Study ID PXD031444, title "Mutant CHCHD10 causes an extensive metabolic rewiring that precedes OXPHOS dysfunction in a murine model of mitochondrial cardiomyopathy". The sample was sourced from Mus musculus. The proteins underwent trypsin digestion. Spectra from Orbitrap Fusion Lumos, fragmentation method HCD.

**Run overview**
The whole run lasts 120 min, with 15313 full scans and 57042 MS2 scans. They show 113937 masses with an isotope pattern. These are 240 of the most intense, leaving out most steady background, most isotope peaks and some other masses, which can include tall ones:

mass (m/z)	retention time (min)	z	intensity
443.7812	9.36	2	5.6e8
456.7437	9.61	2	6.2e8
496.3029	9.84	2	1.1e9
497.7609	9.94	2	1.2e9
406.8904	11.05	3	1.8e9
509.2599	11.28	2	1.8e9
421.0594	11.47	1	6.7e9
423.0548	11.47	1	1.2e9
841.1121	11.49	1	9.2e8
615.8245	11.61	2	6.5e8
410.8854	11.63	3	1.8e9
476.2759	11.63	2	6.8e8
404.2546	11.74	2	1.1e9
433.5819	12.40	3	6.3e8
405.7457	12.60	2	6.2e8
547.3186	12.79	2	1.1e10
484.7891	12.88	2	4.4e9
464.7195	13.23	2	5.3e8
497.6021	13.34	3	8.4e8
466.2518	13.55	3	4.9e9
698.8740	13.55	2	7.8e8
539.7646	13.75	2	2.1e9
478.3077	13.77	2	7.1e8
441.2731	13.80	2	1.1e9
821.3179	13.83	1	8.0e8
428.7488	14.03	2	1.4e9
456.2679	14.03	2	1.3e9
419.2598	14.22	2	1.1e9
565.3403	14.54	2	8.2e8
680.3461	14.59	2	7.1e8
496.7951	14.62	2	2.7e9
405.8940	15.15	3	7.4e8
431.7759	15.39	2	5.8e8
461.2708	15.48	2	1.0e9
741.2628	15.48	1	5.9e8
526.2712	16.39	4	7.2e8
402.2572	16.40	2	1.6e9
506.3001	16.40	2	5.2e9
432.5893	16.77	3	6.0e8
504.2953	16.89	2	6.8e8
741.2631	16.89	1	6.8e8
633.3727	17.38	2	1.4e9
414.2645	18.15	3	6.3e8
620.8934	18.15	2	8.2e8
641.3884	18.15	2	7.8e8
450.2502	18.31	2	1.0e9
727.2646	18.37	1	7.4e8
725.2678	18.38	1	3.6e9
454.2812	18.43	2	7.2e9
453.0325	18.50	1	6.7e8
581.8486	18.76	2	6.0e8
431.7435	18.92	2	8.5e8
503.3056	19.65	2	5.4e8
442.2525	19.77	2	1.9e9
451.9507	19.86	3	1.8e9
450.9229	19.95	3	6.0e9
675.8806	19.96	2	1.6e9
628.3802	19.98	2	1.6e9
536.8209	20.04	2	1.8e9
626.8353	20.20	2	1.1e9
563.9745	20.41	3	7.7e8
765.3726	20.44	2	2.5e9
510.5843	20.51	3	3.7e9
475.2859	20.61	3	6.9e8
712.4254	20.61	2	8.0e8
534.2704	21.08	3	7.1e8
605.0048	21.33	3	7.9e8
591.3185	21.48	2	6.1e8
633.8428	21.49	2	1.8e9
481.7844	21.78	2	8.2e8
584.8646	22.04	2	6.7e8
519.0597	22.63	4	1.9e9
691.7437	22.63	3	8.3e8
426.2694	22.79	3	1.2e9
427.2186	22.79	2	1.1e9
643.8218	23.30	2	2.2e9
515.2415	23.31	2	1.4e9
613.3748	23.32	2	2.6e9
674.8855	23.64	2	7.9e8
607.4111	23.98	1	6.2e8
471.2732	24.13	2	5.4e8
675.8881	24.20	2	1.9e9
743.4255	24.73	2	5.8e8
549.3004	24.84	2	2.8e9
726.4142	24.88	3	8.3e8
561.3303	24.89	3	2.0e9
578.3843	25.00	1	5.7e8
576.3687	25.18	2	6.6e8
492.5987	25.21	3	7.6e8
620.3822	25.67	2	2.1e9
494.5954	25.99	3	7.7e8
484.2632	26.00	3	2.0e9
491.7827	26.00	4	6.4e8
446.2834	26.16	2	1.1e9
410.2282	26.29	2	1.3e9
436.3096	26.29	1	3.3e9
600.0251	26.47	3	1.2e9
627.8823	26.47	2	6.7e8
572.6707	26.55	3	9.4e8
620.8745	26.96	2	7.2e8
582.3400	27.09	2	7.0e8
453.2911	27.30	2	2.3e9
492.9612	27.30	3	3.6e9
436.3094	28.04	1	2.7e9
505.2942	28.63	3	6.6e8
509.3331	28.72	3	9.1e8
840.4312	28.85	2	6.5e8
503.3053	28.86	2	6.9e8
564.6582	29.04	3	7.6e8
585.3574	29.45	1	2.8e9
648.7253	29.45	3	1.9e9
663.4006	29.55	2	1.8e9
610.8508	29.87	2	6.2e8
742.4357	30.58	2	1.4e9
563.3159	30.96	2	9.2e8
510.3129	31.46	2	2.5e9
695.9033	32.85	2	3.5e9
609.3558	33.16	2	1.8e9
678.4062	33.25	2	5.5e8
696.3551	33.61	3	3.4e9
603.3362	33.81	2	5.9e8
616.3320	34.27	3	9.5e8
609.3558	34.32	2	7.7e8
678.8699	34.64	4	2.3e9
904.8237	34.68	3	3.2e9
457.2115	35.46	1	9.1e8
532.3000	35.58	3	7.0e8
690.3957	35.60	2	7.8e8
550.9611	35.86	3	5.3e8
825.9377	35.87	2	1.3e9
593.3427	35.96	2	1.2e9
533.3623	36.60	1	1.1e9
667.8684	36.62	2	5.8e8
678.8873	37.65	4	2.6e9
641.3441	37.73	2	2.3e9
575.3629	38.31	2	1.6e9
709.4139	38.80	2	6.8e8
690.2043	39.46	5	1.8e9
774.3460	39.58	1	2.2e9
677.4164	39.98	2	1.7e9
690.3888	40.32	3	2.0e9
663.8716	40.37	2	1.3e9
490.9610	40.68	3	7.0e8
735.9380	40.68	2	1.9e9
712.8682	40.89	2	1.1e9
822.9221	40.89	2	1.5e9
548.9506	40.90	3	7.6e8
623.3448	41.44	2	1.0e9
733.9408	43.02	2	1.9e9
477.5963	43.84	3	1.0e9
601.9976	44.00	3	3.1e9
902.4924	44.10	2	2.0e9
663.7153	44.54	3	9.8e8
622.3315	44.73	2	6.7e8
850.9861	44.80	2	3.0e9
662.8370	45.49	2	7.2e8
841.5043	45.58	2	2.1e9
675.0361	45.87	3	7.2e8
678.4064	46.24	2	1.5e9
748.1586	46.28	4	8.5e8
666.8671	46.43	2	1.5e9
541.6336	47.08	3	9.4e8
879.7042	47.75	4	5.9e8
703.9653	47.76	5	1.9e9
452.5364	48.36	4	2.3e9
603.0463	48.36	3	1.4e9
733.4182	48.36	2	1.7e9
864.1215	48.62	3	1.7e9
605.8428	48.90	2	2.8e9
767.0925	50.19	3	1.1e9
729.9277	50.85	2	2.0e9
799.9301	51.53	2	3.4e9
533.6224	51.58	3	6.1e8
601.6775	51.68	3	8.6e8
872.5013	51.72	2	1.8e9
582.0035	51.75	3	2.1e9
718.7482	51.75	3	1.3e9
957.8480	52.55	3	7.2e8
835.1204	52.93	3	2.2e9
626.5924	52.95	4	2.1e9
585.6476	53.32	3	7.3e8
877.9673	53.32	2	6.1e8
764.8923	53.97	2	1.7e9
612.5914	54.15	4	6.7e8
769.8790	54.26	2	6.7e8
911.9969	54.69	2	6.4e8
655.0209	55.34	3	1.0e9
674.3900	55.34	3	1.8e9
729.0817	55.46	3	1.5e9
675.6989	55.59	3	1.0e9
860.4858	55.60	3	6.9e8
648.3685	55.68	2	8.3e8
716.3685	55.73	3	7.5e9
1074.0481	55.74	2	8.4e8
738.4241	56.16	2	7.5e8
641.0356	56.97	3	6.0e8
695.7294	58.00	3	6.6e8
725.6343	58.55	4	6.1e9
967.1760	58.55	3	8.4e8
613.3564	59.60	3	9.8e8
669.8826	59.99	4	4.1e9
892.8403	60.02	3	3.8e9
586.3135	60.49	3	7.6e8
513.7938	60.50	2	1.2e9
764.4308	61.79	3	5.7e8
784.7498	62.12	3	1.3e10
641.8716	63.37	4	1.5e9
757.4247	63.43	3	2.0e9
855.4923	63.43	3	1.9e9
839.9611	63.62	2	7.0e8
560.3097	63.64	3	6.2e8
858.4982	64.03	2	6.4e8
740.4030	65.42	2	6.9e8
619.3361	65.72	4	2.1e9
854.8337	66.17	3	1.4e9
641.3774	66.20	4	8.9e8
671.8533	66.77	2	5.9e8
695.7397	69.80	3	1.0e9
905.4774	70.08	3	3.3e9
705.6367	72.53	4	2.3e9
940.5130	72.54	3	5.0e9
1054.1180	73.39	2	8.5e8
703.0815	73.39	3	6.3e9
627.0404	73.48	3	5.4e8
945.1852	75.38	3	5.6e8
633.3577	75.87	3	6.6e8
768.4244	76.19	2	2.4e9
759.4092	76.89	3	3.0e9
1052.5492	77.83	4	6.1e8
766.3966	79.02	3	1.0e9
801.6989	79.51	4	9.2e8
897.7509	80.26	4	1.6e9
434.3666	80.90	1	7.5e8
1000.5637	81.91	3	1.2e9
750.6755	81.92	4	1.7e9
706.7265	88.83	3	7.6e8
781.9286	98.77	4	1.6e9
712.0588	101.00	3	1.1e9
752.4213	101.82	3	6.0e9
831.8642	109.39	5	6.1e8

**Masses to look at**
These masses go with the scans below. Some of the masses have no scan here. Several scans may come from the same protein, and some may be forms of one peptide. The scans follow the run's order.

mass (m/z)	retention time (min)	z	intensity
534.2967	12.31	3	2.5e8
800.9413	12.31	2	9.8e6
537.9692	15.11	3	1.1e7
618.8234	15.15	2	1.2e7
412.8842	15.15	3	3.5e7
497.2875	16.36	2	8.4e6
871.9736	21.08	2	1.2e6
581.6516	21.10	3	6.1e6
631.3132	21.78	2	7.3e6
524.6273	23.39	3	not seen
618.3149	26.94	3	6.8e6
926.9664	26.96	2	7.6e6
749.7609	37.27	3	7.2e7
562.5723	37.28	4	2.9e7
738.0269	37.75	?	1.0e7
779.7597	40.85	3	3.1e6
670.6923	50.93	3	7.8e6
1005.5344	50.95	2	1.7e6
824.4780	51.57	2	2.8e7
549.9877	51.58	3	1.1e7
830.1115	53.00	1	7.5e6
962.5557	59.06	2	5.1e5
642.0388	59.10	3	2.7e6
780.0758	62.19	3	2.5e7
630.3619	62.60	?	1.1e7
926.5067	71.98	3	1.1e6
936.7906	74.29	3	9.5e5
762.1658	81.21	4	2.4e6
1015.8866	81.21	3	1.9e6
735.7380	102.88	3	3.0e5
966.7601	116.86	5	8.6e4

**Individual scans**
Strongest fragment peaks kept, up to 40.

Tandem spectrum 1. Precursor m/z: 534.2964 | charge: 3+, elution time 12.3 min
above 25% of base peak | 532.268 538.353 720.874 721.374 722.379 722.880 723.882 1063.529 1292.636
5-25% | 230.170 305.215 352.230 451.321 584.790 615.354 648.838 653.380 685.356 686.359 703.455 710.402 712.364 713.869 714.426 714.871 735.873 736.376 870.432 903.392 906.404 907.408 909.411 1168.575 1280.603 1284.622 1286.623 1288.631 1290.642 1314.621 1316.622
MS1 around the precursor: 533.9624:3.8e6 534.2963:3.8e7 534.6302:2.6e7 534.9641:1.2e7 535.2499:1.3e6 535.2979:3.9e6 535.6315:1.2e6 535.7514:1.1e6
Assignment: (tmtpro)-RGNVC(cam)GDSK(tmtpro) (prob. 99%)
Source protein: Elongation factor 1-alpha 2 (Eef1a2, P62631)
What each peak is: 532.268 b7(2+) | 538.353 y2 | 1063.529 b7 | 615.354 b3-17 | 710.402 y4 | 451.321 y1 | 714.426 b4-17 | 870.432 y5 | 653.380 y3 | 305.215 tag ion

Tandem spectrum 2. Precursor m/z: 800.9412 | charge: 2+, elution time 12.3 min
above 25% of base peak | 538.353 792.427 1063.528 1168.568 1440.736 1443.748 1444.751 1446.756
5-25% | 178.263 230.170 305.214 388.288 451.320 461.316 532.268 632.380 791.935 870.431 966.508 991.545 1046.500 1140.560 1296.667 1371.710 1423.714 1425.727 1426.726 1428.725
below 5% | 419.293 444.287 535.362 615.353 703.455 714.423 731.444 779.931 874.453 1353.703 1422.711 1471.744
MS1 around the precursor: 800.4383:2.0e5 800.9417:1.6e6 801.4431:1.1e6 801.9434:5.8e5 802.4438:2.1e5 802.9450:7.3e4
The same neutral mass as scan 1, at another charge and at about the same time. Shared peaks include that scan's b7, b7(2+), y1, y2 and y5.
Assignment: (tmtpro)-RGNVC(cam)GDSK(tmtpro) (prob. 99%)
Source protein: Elongation factor 1-alpha 2 (Eef1a2, P62631)
What each peak is: 1063.528 b7 | 792.427 p-17(2+) | 538.353 y2 | 461.316 b1 | 791.935 p-18(2+) | 1046.500 b7-17 | 1140.560 y8 | 305.214 tag ion | 870.431 y5 | 451.320 y1 | 532.268 b7(2+) | 632.380 b3 | 615.353 b3-17 | 874.453 b5-17 | 703.455 a4 | 714.423 b4-17 | 731.444 b4

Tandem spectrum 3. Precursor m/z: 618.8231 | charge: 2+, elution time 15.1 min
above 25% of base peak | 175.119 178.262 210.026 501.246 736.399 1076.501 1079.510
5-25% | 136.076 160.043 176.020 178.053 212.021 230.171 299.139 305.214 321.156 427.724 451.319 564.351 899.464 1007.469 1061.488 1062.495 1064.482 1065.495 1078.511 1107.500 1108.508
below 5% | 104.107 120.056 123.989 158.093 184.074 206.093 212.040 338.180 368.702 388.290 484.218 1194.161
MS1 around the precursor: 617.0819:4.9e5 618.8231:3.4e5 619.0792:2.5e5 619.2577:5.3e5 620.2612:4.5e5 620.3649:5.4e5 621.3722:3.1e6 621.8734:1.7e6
Assignment: MK(tmtpro)GDYYR (prob. 90%)
Source protein: 14-3-3 protein zeta/delta (Ywhaz, P63101) (or a close relative)
What each peak is: 501.246 y3 | 175.119 y1 | 736.399 b4 | 136.076 imm(Y) | 321.156 y2-17 | 564.351 b2 | 899.464 b5 | 305.214 tag ion | 158.093 y1-17 | 484.218 y3-17 | 338.180 y2 | 368.702 b4(2+)

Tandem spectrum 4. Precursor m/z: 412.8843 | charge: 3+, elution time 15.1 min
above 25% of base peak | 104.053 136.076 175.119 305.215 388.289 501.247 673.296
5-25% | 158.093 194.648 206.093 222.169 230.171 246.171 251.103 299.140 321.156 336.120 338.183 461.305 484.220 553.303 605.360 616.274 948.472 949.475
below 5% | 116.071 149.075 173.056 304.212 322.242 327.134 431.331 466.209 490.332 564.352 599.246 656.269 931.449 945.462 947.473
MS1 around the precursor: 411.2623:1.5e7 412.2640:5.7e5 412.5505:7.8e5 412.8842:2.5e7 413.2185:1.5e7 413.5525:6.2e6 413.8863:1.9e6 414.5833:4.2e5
Same neutral mass as scan 3, in a different charge state and at about the same time. The peaks in common include scan 3's b2, y1, y2 and y3.
Assignment: MK(tmtpro)GDYYR (prob. 99%)
Source protein: 14-3-3 protein zeta/delta (Ywhaz, P63101) (or a close relative)
What each peak is: 305.215 tag ion | 501.247 y3 | 673.296 y5 | 136.076 imm(Y) | 104.053 imm(M) | 175.119 y1 | 338.183 y2 | 321.156 y2-17 | 553.303 y6(2+) | 299.140 int(YY-28) | 605.360 int(K(tmtpro)GD) | 158.093 y1-17 | 616.274 y4 | 336.120 int(GDY) | 484.220 y3-17 | 327.134 int(YY) | 564.352 b2 | 656.269 y5-17 | 173.056 int(GD) | 490.332 int(K(tmtpro)G) | 599.246 y4-17

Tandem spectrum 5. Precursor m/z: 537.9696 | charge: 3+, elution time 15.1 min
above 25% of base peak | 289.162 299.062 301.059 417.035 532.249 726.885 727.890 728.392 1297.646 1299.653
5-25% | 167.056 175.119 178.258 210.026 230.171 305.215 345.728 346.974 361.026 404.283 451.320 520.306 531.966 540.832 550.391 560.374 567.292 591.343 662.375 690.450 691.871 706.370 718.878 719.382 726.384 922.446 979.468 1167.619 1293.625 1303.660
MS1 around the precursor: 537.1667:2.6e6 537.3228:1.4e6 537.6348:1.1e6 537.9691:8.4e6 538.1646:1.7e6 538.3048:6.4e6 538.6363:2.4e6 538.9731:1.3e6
Assignment: (tmtpro)-VEK(tmtpro)DQDGGR (prob. 95%)
Source protein: Small ribosomal subunit protein eS19 (Rps19, Q9CZX8)
What each peak is: 289.162 y3 | 532.249 y5 | 540.832 b4(2+) | 662.375 b6(2+) | 305.215 tag ion | 175.119 y1 | 531.966 p-18(3+) | 404.283 b1

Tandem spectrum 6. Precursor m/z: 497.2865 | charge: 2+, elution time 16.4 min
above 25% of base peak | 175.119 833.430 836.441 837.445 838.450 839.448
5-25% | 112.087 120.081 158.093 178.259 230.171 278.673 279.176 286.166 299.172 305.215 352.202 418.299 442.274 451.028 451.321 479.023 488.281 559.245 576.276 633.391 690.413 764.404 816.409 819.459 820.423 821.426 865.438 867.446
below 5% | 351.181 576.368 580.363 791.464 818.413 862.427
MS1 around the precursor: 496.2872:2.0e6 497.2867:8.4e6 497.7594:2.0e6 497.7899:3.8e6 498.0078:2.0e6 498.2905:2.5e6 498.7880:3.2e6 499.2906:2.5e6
Assignment: (tmtpro)-LGTGGER (prob. 95%)
Source protein: Putative mitochondrial transporter UCP3 (Ucp3, P56501)
What each peak is: 175.119 y1 | 819.459 b6 | 690.413 b5 | 576.276 y6 | 418.299 b1 | 305.215 tag ion | 158.093 y1-17 | 488.281 p-18(2+) | 559.245 y6-17 | 633.391 b4 | 112.087 imm(R-17) | 576.368 b3 | 791.464 a6

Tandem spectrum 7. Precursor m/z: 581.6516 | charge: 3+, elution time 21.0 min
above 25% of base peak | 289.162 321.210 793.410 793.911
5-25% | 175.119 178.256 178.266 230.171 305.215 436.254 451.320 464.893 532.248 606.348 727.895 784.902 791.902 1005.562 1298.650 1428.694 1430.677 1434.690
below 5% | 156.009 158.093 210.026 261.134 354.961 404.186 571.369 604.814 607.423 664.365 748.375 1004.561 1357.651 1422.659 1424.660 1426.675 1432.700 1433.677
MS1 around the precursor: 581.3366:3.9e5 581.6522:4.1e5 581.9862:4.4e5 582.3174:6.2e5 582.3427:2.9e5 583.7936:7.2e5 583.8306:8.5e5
Compared with scan 5, this peptide measures about 131.05 Da heavier. The peaks in common include scan 5's y1, y3 and y5. Moved by the same mass, divided by the ion's charge: scan 5's b4(2+) to 606.348 (b5(2+) here), b6(2+) to 727.895 (b7(2+) here).
Assignment: (tmtpro)-MVEK(tmtpro)DQDGGR (prob. 99%)
Source protein: Small ribosomal subunit protein eS19 (Rps19, Q9CZX8)
What each peak is: 289.162 y3 | 532.248 y5 | 727.895 b7(2+) | 606.348 b5(2+) | 175.119 y1 | 436.254 b1 | 305.215 tag ion | 158.093 y1-17 | 604.814 y8(2+) | 404.186 y4 | 664.365 b3

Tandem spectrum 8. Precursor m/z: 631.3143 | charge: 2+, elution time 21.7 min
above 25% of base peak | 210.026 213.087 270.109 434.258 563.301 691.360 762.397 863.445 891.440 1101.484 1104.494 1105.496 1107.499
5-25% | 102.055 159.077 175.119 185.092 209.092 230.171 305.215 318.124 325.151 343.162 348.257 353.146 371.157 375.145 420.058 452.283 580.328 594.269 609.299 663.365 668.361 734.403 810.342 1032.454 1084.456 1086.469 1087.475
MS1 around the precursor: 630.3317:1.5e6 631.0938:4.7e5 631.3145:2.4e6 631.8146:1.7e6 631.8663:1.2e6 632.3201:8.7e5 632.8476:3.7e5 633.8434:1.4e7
Assignment: (tmtpro)-FSETTGC(cam)R (prob. 90%)
Source protein: Aspartyl/asparaginyl beta-hydroxylase (Asph, Q8BSY0)
What each peak is: 594.269 y5 | 175.119 y1 | 305.215 tag ion | 102.055 imm(E) | 810.342 y7 | 668.361 b3 | 452.283 b1 | 375.145 y3-17 | 318.124 y2-17

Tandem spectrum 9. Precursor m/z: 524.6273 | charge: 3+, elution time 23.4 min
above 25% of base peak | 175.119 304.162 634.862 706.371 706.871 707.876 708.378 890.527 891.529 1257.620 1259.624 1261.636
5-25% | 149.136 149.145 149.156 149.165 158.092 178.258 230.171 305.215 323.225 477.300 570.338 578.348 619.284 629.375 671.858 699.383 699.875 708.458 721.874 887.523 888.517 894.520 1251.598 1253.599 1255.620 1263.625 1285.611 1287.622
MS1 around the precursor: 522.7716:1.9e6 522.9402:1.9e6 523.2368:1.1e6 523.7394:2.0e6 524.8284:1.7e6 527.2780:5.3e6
Assignment: (tmtpro)-SK(tmtpro)EWEER (prob. 95%)
Source protein: Coiled-coil domain-containing protein 9 (Ccdc9, Q8VC31)
What each peak is: 175.119 y1 | 304.162 y2 | 634.862 b5(2+) | 477.300 b3(2+) | 570.338 b4(2+) | 619.284 y4 | 699.383 b6(2+) | 305.215 tag ion | 158.092 y1-17

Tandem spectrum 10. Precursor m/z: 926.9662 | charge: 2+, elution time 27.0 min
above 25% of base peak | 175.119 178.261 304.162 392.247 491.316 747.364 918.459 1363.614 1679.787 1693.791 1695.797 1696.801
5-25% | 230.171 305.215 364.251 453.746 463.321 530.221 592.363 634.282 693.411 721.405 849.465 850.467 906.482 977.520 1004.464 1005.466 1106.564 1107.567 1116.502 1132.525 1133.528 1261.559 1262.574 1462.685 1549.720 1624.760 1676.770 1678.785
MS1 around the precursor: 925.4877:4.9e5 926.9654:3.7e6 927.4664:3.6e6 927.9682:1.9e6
Assignment: (tmtpro)-SVTEQGAELSNEER (prob. 99%)
Source protein: 14-3-3 protein zeta/delta (Ywhaz, P63101)
What each peak is: 392.247 b1 | 175.119 y1 | 304.162 y2 | 491.316 b2 | 747.364 y6 | 918.459 p-17(2+) | 721.405 b4 | 1133.528 y10+i | 592.363 b3 | 1132.525 y10 | 1107.567 b8+i | 1004.464 y9 | 305.215 tag ion | 634.282 y5 | 1106.564 b8 | 1262.574 y11+i | 977.520 b7 | 463.321 a2 | 906.482 b6 | 850.467 b5+i | 364.251 a1 | 1261.559 y11 | 849.465 b5 | 530.221 y4-17 | 693.411 a4

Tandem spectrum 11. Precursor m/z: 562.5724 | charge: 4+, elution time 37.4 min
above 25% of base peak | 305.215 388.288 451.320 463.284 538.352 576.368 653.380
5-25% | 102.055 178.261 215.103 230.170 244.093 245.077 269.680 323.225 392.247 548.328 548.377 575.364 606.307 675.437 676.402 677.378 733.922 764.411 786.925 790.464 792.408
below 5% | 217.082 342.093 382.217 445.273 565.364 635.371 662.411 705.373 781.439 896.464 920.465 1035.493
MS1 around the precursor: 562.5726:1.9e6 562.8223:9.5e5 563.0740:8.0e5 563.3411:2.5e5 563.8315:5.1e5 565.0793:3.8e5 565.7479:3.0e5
Assignment: (tmtpro)-SALVDEK(tmtpro)DQDSK(tmtpro) (prob. 99%)
Source protein: Glutaredoxin-related protein 5, mitochondrial (Glrx5, Q80Y14)
What each peak is: 576.368 b3 | 463.284 b2 | 538.352 y2 | 451.320 y1 | 653.380 y3 | 305.215 tag ion | 790.464 b5 | 675.437 b4 | 677.378 int(DEK(tmtpro)) | 792.408 int(DEK(tmtpro)D) | 676.402 b7(2+) | 764.411 y4-17 | 733.922 b8(2+) | 245.077 int(DE) | 548.377 a3 | 392.247 b1 | 215.103 int(VD) | 244.093 int(DQ) | 786.925 y8(2+) | 102.055 imm(E) | 269.680 y2(2+) | 382.217 y4-18(2+) | 217.082 int(DE-28) | 781.439 y4 | 445.273 b2-18 | 896.464 y5 | 635.371 y3-18

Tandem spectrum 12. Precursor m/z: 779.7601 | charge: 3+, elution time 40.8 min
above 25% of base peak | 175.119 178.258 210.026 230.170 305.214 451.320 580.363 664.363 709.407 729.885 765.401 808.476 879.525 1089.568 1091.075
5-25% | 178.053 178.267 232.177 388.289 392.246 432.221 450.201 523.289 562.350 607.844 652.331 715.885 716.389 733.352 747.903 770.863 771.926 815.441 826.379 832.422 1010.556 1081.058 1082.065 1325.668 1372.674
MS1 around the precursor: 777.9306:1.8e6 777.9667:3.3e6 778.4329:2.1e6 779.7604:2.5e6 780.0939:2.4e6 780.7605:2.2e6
Assignment: (tmtpro)-SMEK(tmtpro)ENMAVEEK(tmtpro) (prob. 99%)
Source protein: Coiled-coil domain-containing protein 9 (Ccdc9, Q8VC31)
What each peak is: 709.407 y3 | 451.320 y1 | 765.401 b8(2+) | 580.363 y2 | 305.214 tag ion | 729.885 b7(2+) | 879.525 y5 | 808.476 y4 | 664.363 b6(2+) | 652.331 b3 | 392.246 b1 | 562.350 y2-18 | 523.289 b2 | 1010.556 y6

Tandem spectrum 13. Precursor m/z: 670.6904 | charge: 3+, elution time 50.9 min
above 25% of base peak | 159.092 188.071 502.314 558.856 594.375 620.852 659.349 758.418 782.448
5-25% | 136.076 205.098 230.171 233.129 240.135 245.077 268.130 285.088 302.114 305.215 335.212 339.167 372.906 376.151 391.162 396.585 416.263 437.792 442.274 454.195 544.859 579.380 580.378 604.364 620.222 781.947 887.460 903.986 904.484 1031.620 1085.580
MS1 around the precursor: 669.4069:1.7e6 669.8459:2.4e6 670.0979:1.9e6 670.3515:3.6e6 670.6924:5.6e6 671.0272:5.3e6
Assignment: (tmtpro)-HK(tmtpro)ELAPYDENW (prob. 99%)
Source protein: Small ribosomal subunit protein eS19 (Rps19, Q9CZX8)
What each peak is: 594.375 b5(2+) | 159.092 imm(W) | 558.856 b4(2+) | 502.314 b3(2+) | 782.448 b8(2+)+i | 376.151 int(PYD) | 781.947 b8(2+) | 205.098 y1 | 136.076 imm(Y) | 302.114 y2-17 | 442.274 b1 | 305.215 tag ion | 437.792 b2(2+)

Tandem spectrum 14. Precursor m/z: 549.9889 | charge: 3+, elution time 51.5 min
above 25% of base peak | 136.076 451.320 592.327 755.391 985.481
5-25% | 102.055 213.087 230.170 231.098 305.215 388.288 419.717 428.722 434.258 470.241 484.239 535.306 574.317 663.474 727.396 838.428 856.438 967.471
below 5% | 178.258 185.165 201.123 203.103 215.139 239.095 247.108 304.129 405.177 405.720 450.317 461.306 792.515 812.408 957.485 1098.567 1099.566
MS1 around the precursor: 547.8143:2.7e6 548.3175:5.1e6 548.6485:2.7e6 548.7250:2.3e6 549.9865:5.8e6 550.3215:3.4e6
Assignment: (tmtpro)-ETGYTELVK(tmtpro) (prob. 99%)
Source protein: Aspartyl/asparaginyl beta-hydroxylase (Asph, Q8BSY0)
What each peak is: 451.320 y1 | 592.327 b3 | 985.481 b6 | 755.391 b4 | 136.076 imm(Y) | 838.428 b5-18 | 856.438 b5 | 663.474 y3 | 434.258 b1 | 102.055 imm(E) | 727.396 a4 | 535.306 b2 | 231.098 int(TE) | 305.215 tag ion | 967.471 b6-18 | 213.087 int(TE-18) | 574.317 b3-18 | 957.485 a6 | 792.515 y4 | 1099.566 b7+i | 1098.567 b7 | 203.103 int(TE-28)

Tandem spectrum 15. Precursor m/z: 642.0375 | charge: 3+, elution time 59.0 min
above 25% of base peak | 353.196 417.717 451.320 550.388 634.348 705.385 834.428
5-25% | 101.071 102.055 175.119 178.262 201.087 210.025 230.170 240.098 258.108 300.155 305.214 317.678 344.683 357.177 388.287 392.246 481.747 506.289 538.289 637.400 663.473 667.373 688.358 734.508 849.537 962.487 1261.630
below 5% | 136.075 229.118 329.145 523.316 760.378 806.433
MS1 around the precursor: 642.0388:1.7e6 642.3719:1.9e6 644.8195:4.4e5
Assignment: (tmtpro)-SGGQAEQLDALVK(tmtpro) (prob. 99%)
Source protein: Glutaredoxin-related protein 5, mitochondrial (Glrx5, Q80Y14)
What each peak is: 451.320 y1 | 550.388 y2 | 634.348 b4 | 705.385 b5 | 834.428 b6 | 962.487 b7 | 663.473 y3 | 201.087 int(AE) | 849.537 y5 | 357.177 int(QLD) | 240.098 int(EQ-18) | 734.508 y4 | 506.289 b3 | 305.214 tag ion | 258.108 int(EQ) | 101.071 imm(Q) | 300.155 int(LDA) | 102.055 imm(E) | 392.246 b1 | 1261.630 b10 | 688.358 b5-17 | 806.433 a6 | 329.145 int(QAE) | 229.118 int(LD)

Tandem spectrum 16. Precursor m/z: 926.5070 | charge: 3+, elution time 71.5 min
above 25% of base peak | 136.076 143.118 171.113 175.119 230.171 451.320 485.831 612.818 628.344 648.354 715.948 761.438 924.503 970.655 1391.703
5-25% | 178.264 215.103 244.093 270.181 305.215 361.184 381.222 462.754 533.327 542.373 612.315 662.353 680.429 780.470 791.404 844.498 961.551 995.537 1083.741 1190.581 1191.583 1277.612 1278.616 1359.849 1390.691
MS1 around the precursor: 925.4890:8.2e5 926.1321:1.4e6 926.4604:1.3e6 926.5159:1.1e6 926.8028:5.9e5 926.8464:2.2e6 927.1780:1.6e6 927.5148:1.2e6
Assignment: GIVDQSQQAYQEAFEISK(tmtpro)K(tmtpro) (prob. 99%)
Source protein: 14-3-3 protein zeta/delta (Ywhaz, P63101)
What each peak is: 136.076 imm(Y) | 143.118 a2 | 451.320 y1 | 970.655 y3 | 171.113 b2 | 485.831 y3(2+) | 715.948 y7(2+) | 780.470 y8(2+) | 680.429 y6(2+) | 961.551 y11(2+) | 844.498 y9(2+) | 542.373 y4(2+) | 305.215 tag ion | 1083.741 y4 | 1359.849 y6 | 270.181 b3

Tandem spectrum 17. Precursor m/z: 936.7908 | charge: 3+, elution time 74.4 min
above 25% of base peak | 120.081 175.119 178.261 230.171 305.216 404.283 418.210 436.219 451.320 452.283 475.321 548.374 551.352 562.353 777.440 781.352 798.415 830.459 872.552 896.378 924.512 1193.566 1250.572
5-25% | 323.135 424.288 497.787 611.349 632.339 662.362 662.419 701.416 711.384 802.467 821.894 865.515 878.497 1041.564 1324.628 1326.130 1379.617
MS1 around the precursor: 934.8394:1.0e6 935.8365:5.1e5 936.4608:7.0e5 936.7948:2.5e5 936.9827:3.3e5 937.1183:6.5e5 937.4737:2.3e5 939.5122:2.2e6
Assignment: (tmtpro)-SVASQFFTQEEGPSIDGMTTSER (prob. 90%)
Source protein: Symplekin (Sympk, Q80X82)
What each peak is: 777.440 b5 | 781.352 y7 | 924.512 b6 | 120.081 imm(F) | 1250.572 y12 | 896.378 y8 | 305.216 tag ion | 562.353 b3 | 175.119 y1 | 1379.617 y13

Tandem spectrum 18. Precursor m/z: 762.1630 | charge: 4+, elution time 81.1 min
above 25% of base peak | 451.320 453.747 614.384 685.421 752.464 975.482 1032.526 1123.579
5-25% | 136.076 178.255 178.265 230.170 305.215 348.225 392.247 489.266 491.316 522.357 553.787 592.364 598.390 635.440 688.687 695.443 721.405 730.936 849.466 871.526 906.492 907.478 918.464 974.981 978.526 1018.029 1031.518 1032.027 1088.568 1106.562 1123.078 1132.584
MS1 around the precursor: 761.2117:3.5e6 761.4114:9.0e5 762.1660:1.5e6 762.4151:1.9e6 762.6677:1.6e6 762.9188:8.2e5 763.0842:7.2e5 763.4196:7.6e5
Compared with scan 10, this peptide measures about 1192.71 Da heavier. Recurring here: scan 10's b1, b2, b3, b4, b5, b6 and b8.
Assignment: (tmtpro)-SVTEQGAELSNEERNLLSVAYK(tmtpro) (prob. 99%)
Source protein: 14-3-3 protein zeta/delta (Ywhaz, P63101)
What each peak is: 451.320 y1 | 614.384 y2 | 1123.579 b18-17(2+)+i | 685.421 y3 | 1123.078 b18-17(2+) | 721.405 b4 | 592.364 b3 | 974.981 b15(2+) | 491.316 b2 | 849.466 b5 | 136.076 imm(Y) | 1106.562 b8 | 871.526 y5 | 1088.568 b8-18 | 1031.518 b16(2+) | 305.215 tag ion | 392.247 b1 | 906.492 b6

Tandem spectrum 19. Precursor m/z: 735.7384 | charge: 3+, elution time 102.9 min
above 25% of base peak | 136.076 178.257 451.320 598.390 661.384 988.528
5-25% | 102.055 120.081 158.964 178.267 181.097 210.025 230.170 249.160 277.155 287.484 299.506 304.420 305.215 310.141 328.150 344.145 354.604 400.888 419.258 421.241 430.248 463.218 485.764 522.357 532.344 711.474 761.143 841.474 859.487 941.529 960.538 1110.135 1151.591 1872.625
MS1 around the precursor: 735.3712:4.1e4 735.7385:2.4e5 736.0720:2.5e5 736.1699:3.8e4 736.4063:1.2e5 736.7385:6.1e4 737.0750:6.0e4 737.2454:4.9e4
Assignment: (tmtpro)-NIEPTEYIDDLFK(tmtpro) (prob. 99%)
Source protein: Rap guanine nucleotide exchange factor 2 (Rapgef2, Q8CHG7)
What each peak is: 661.384 b3 | 598.390 y2 | 451.320 y1 | 988.528 b6 | 136.076 imm(Y) | 310.141 int(EPT-18) | 1151.591 b7 | 941.529 y5 | 532.344 b2 | 419.258 b1 | 249.160 int(YI-28) | 859.487 b5 | 305.215 tag ion | 328.150 int(EPT) | 344.145 int(IDD) | 711.474 y3 | 841.474 b5-18 | 960.538 a6 | 102.055 imm(E) | 277.155 int(YI) | 120.081 imm(F)

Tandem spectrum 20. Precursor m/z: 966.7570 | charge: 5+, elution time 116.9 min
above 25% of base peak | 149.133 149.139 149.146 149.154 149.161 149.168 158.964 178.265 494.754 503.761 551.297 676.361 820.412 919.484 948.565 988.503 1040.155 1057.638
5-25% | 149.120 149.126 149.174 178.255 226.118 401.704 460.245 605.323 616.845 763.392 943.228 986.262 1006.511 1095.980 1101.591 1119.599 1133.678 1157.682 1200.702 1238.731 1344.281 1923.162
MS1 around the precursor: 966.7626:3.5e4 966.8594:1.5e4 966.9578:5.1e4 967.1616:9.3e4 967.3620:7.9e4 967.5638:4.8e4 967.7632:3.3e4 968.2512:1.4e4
Assignment: (tmtpro)-EGNASGVSLLEALDTILPPTRPTDK(tmtpro)PLRLPLQDVYK(tmtpro) (prob. 60%)
Source protein: Elongation factor 1-alpha 2 (Eef1a2, P62631), if the peptide is right
What each peak is: 820.412 b6 | 919.484 b7 | 676.361 b4 | 988.503 b8-18 | 763.392 b5 | 1006.511 b8 | 605.323 b3 | 1101.591 b9-18 | 1119.599 b9

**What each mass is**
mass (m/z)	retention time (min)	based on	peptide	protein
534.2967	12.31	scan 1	(tmtpro)-RGNVC(cam)GDSK(tmtpro)	Eef1a2
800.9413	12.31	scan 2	(tmtpro)-RGNVC(cam)GDSK(tmtpro)	Eef1a2
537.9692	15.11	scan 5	(tmtpro)-VEK(tmtpro)DQDGGR	Rps19
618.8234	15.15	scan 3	MK(tmtpro)GDYYR	Ywhaz (or a close relative)
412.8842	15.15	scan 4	MK(tmtpro)GDYYR	Ywhaz (or a close relative)
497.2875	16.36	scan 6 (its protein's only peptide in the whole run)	(tmtpro)-LGTGGER	Ucp3 (rests on one peptide)
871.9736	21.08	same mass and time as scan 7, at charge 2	(tmtpro)-MVEK(tmtpro)DQDGGR	Rps19
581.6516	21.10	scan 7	(tmtpro)-MVEK(tmtpro)DQDGGR	Rps19
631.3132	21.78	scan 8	(tmtpro)-FSETTGC(cam)R	Asph
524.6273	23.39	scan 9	(tmtpro)-SK(tmtpro)EWEER	Ccdc9
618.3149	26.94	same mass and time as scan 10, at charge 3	(tmtpro)-SVTEQGAELSNEER	Ywhaz
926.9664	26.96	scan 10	(tmtpro)-SVTEQGAELSNEER	Ywhaz
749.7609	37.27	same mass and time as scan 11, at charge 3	(tmtpro)-SALVDEK(tmtpro)DQDSK(tmtpro)	Glrx5
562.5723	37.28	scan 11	(tmtpro)-SALVDEK(tmtpro)DQDSK(tmtpro)	Glrx5
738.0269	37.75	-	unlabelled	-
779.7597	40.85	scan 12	(tmtpro)-SMEK(tmtpro)ENMAVEEK(tmtpro)	Ccdc9
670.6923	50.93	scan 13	(tmtpro)-HK(tmtpro)ELAPYDENW	Rps19
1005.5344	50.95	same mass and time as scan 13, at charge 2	(tmtpro)-HK(tmtpro)ELAPYDENW	Rps19
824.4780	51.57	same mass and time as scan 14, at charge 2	(tmtpro)-ETGYTELVK(tmtpro)	Asph
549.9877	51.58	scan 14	(tmtpro)-ETGYTELVK(tmtpro)	Asph
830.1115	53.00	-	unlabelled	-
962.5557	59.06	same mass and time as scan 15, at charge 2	(tmtpro)-SGGQAEQLDALVK(tmtpro)	Glrx5
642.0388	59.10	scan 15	(tmtpro)-SGGQAEQLDALVK(tmtpro)	Glrx5
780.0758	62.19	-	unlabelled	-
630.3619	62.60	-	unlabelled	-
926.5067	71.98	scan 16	GIVDQSQQAYQEAFEISK(tmtpro)K(tmtpro)	Ywhaz
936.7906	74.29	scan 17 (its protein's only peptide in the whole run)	(tmtpro)-SVASQFFTQEEGPSIDGMTTSER	Sympk (rests on one peptide)
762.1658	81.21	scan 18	(tmtpro)-SVTEQGAELSNEERNLLSVAYK(tmtpro)	Ywhaz
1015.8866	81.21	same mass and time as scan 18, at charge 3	(tmtpro)-SVTEQGAELSNEERNLLSVAYK(tmtpro)	Ywhaz
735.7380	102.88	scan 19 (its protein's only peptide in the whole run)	(tmtpro)-NIEPTEYIDDLFK(tmtpro)	Rapgef2 (rests on one peptide)
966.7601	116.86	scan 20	(tmtpro)-EGNASGVSLLEALDTILPPTRPTDK(tmtpro)PLRLPLQDVYK(tmtpro) (uncertain)	Eef1a2, if the peptide is right

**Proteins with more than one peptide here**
- Scans 3, 4, 10, 16 and 18: 4 peptides of 14-3-3 protein zeta/delta (Ywhaz, P63101). These scans cover residues 28-49, 121-127 and 140-158 of its 245 residues. 1 of the peptides could also come from a close relative.
- Scans 5, 7 and 13: 3 peptides of Small ribosomal subunit protein eS19 (Rps19, Q9CZX8). These scans cover residues 42-52 and 112-121 of its 145 residues.
- Scans 8 and 14: 2 peptides of Aspartyl/asparaginyl beta-hydroxylase (Asph, Q8BSY0). These scans cover residues 563-571 and 637-644 of its 741 residues.
- Scans 9 and 12: 2 peptides of Coiled-coil domain-containing protein 9 (Ccdc9, Q8VC31). These scans cover residues 60-71 and 151-157 of its 543 residues.
- Scans 11 and 15: 2 peptides of Glutaredoxin-related protein 5, mitochondrial (Glrx5, Q80Y14). These scans cover residues 34-46 and 141-152 of its 152 residues.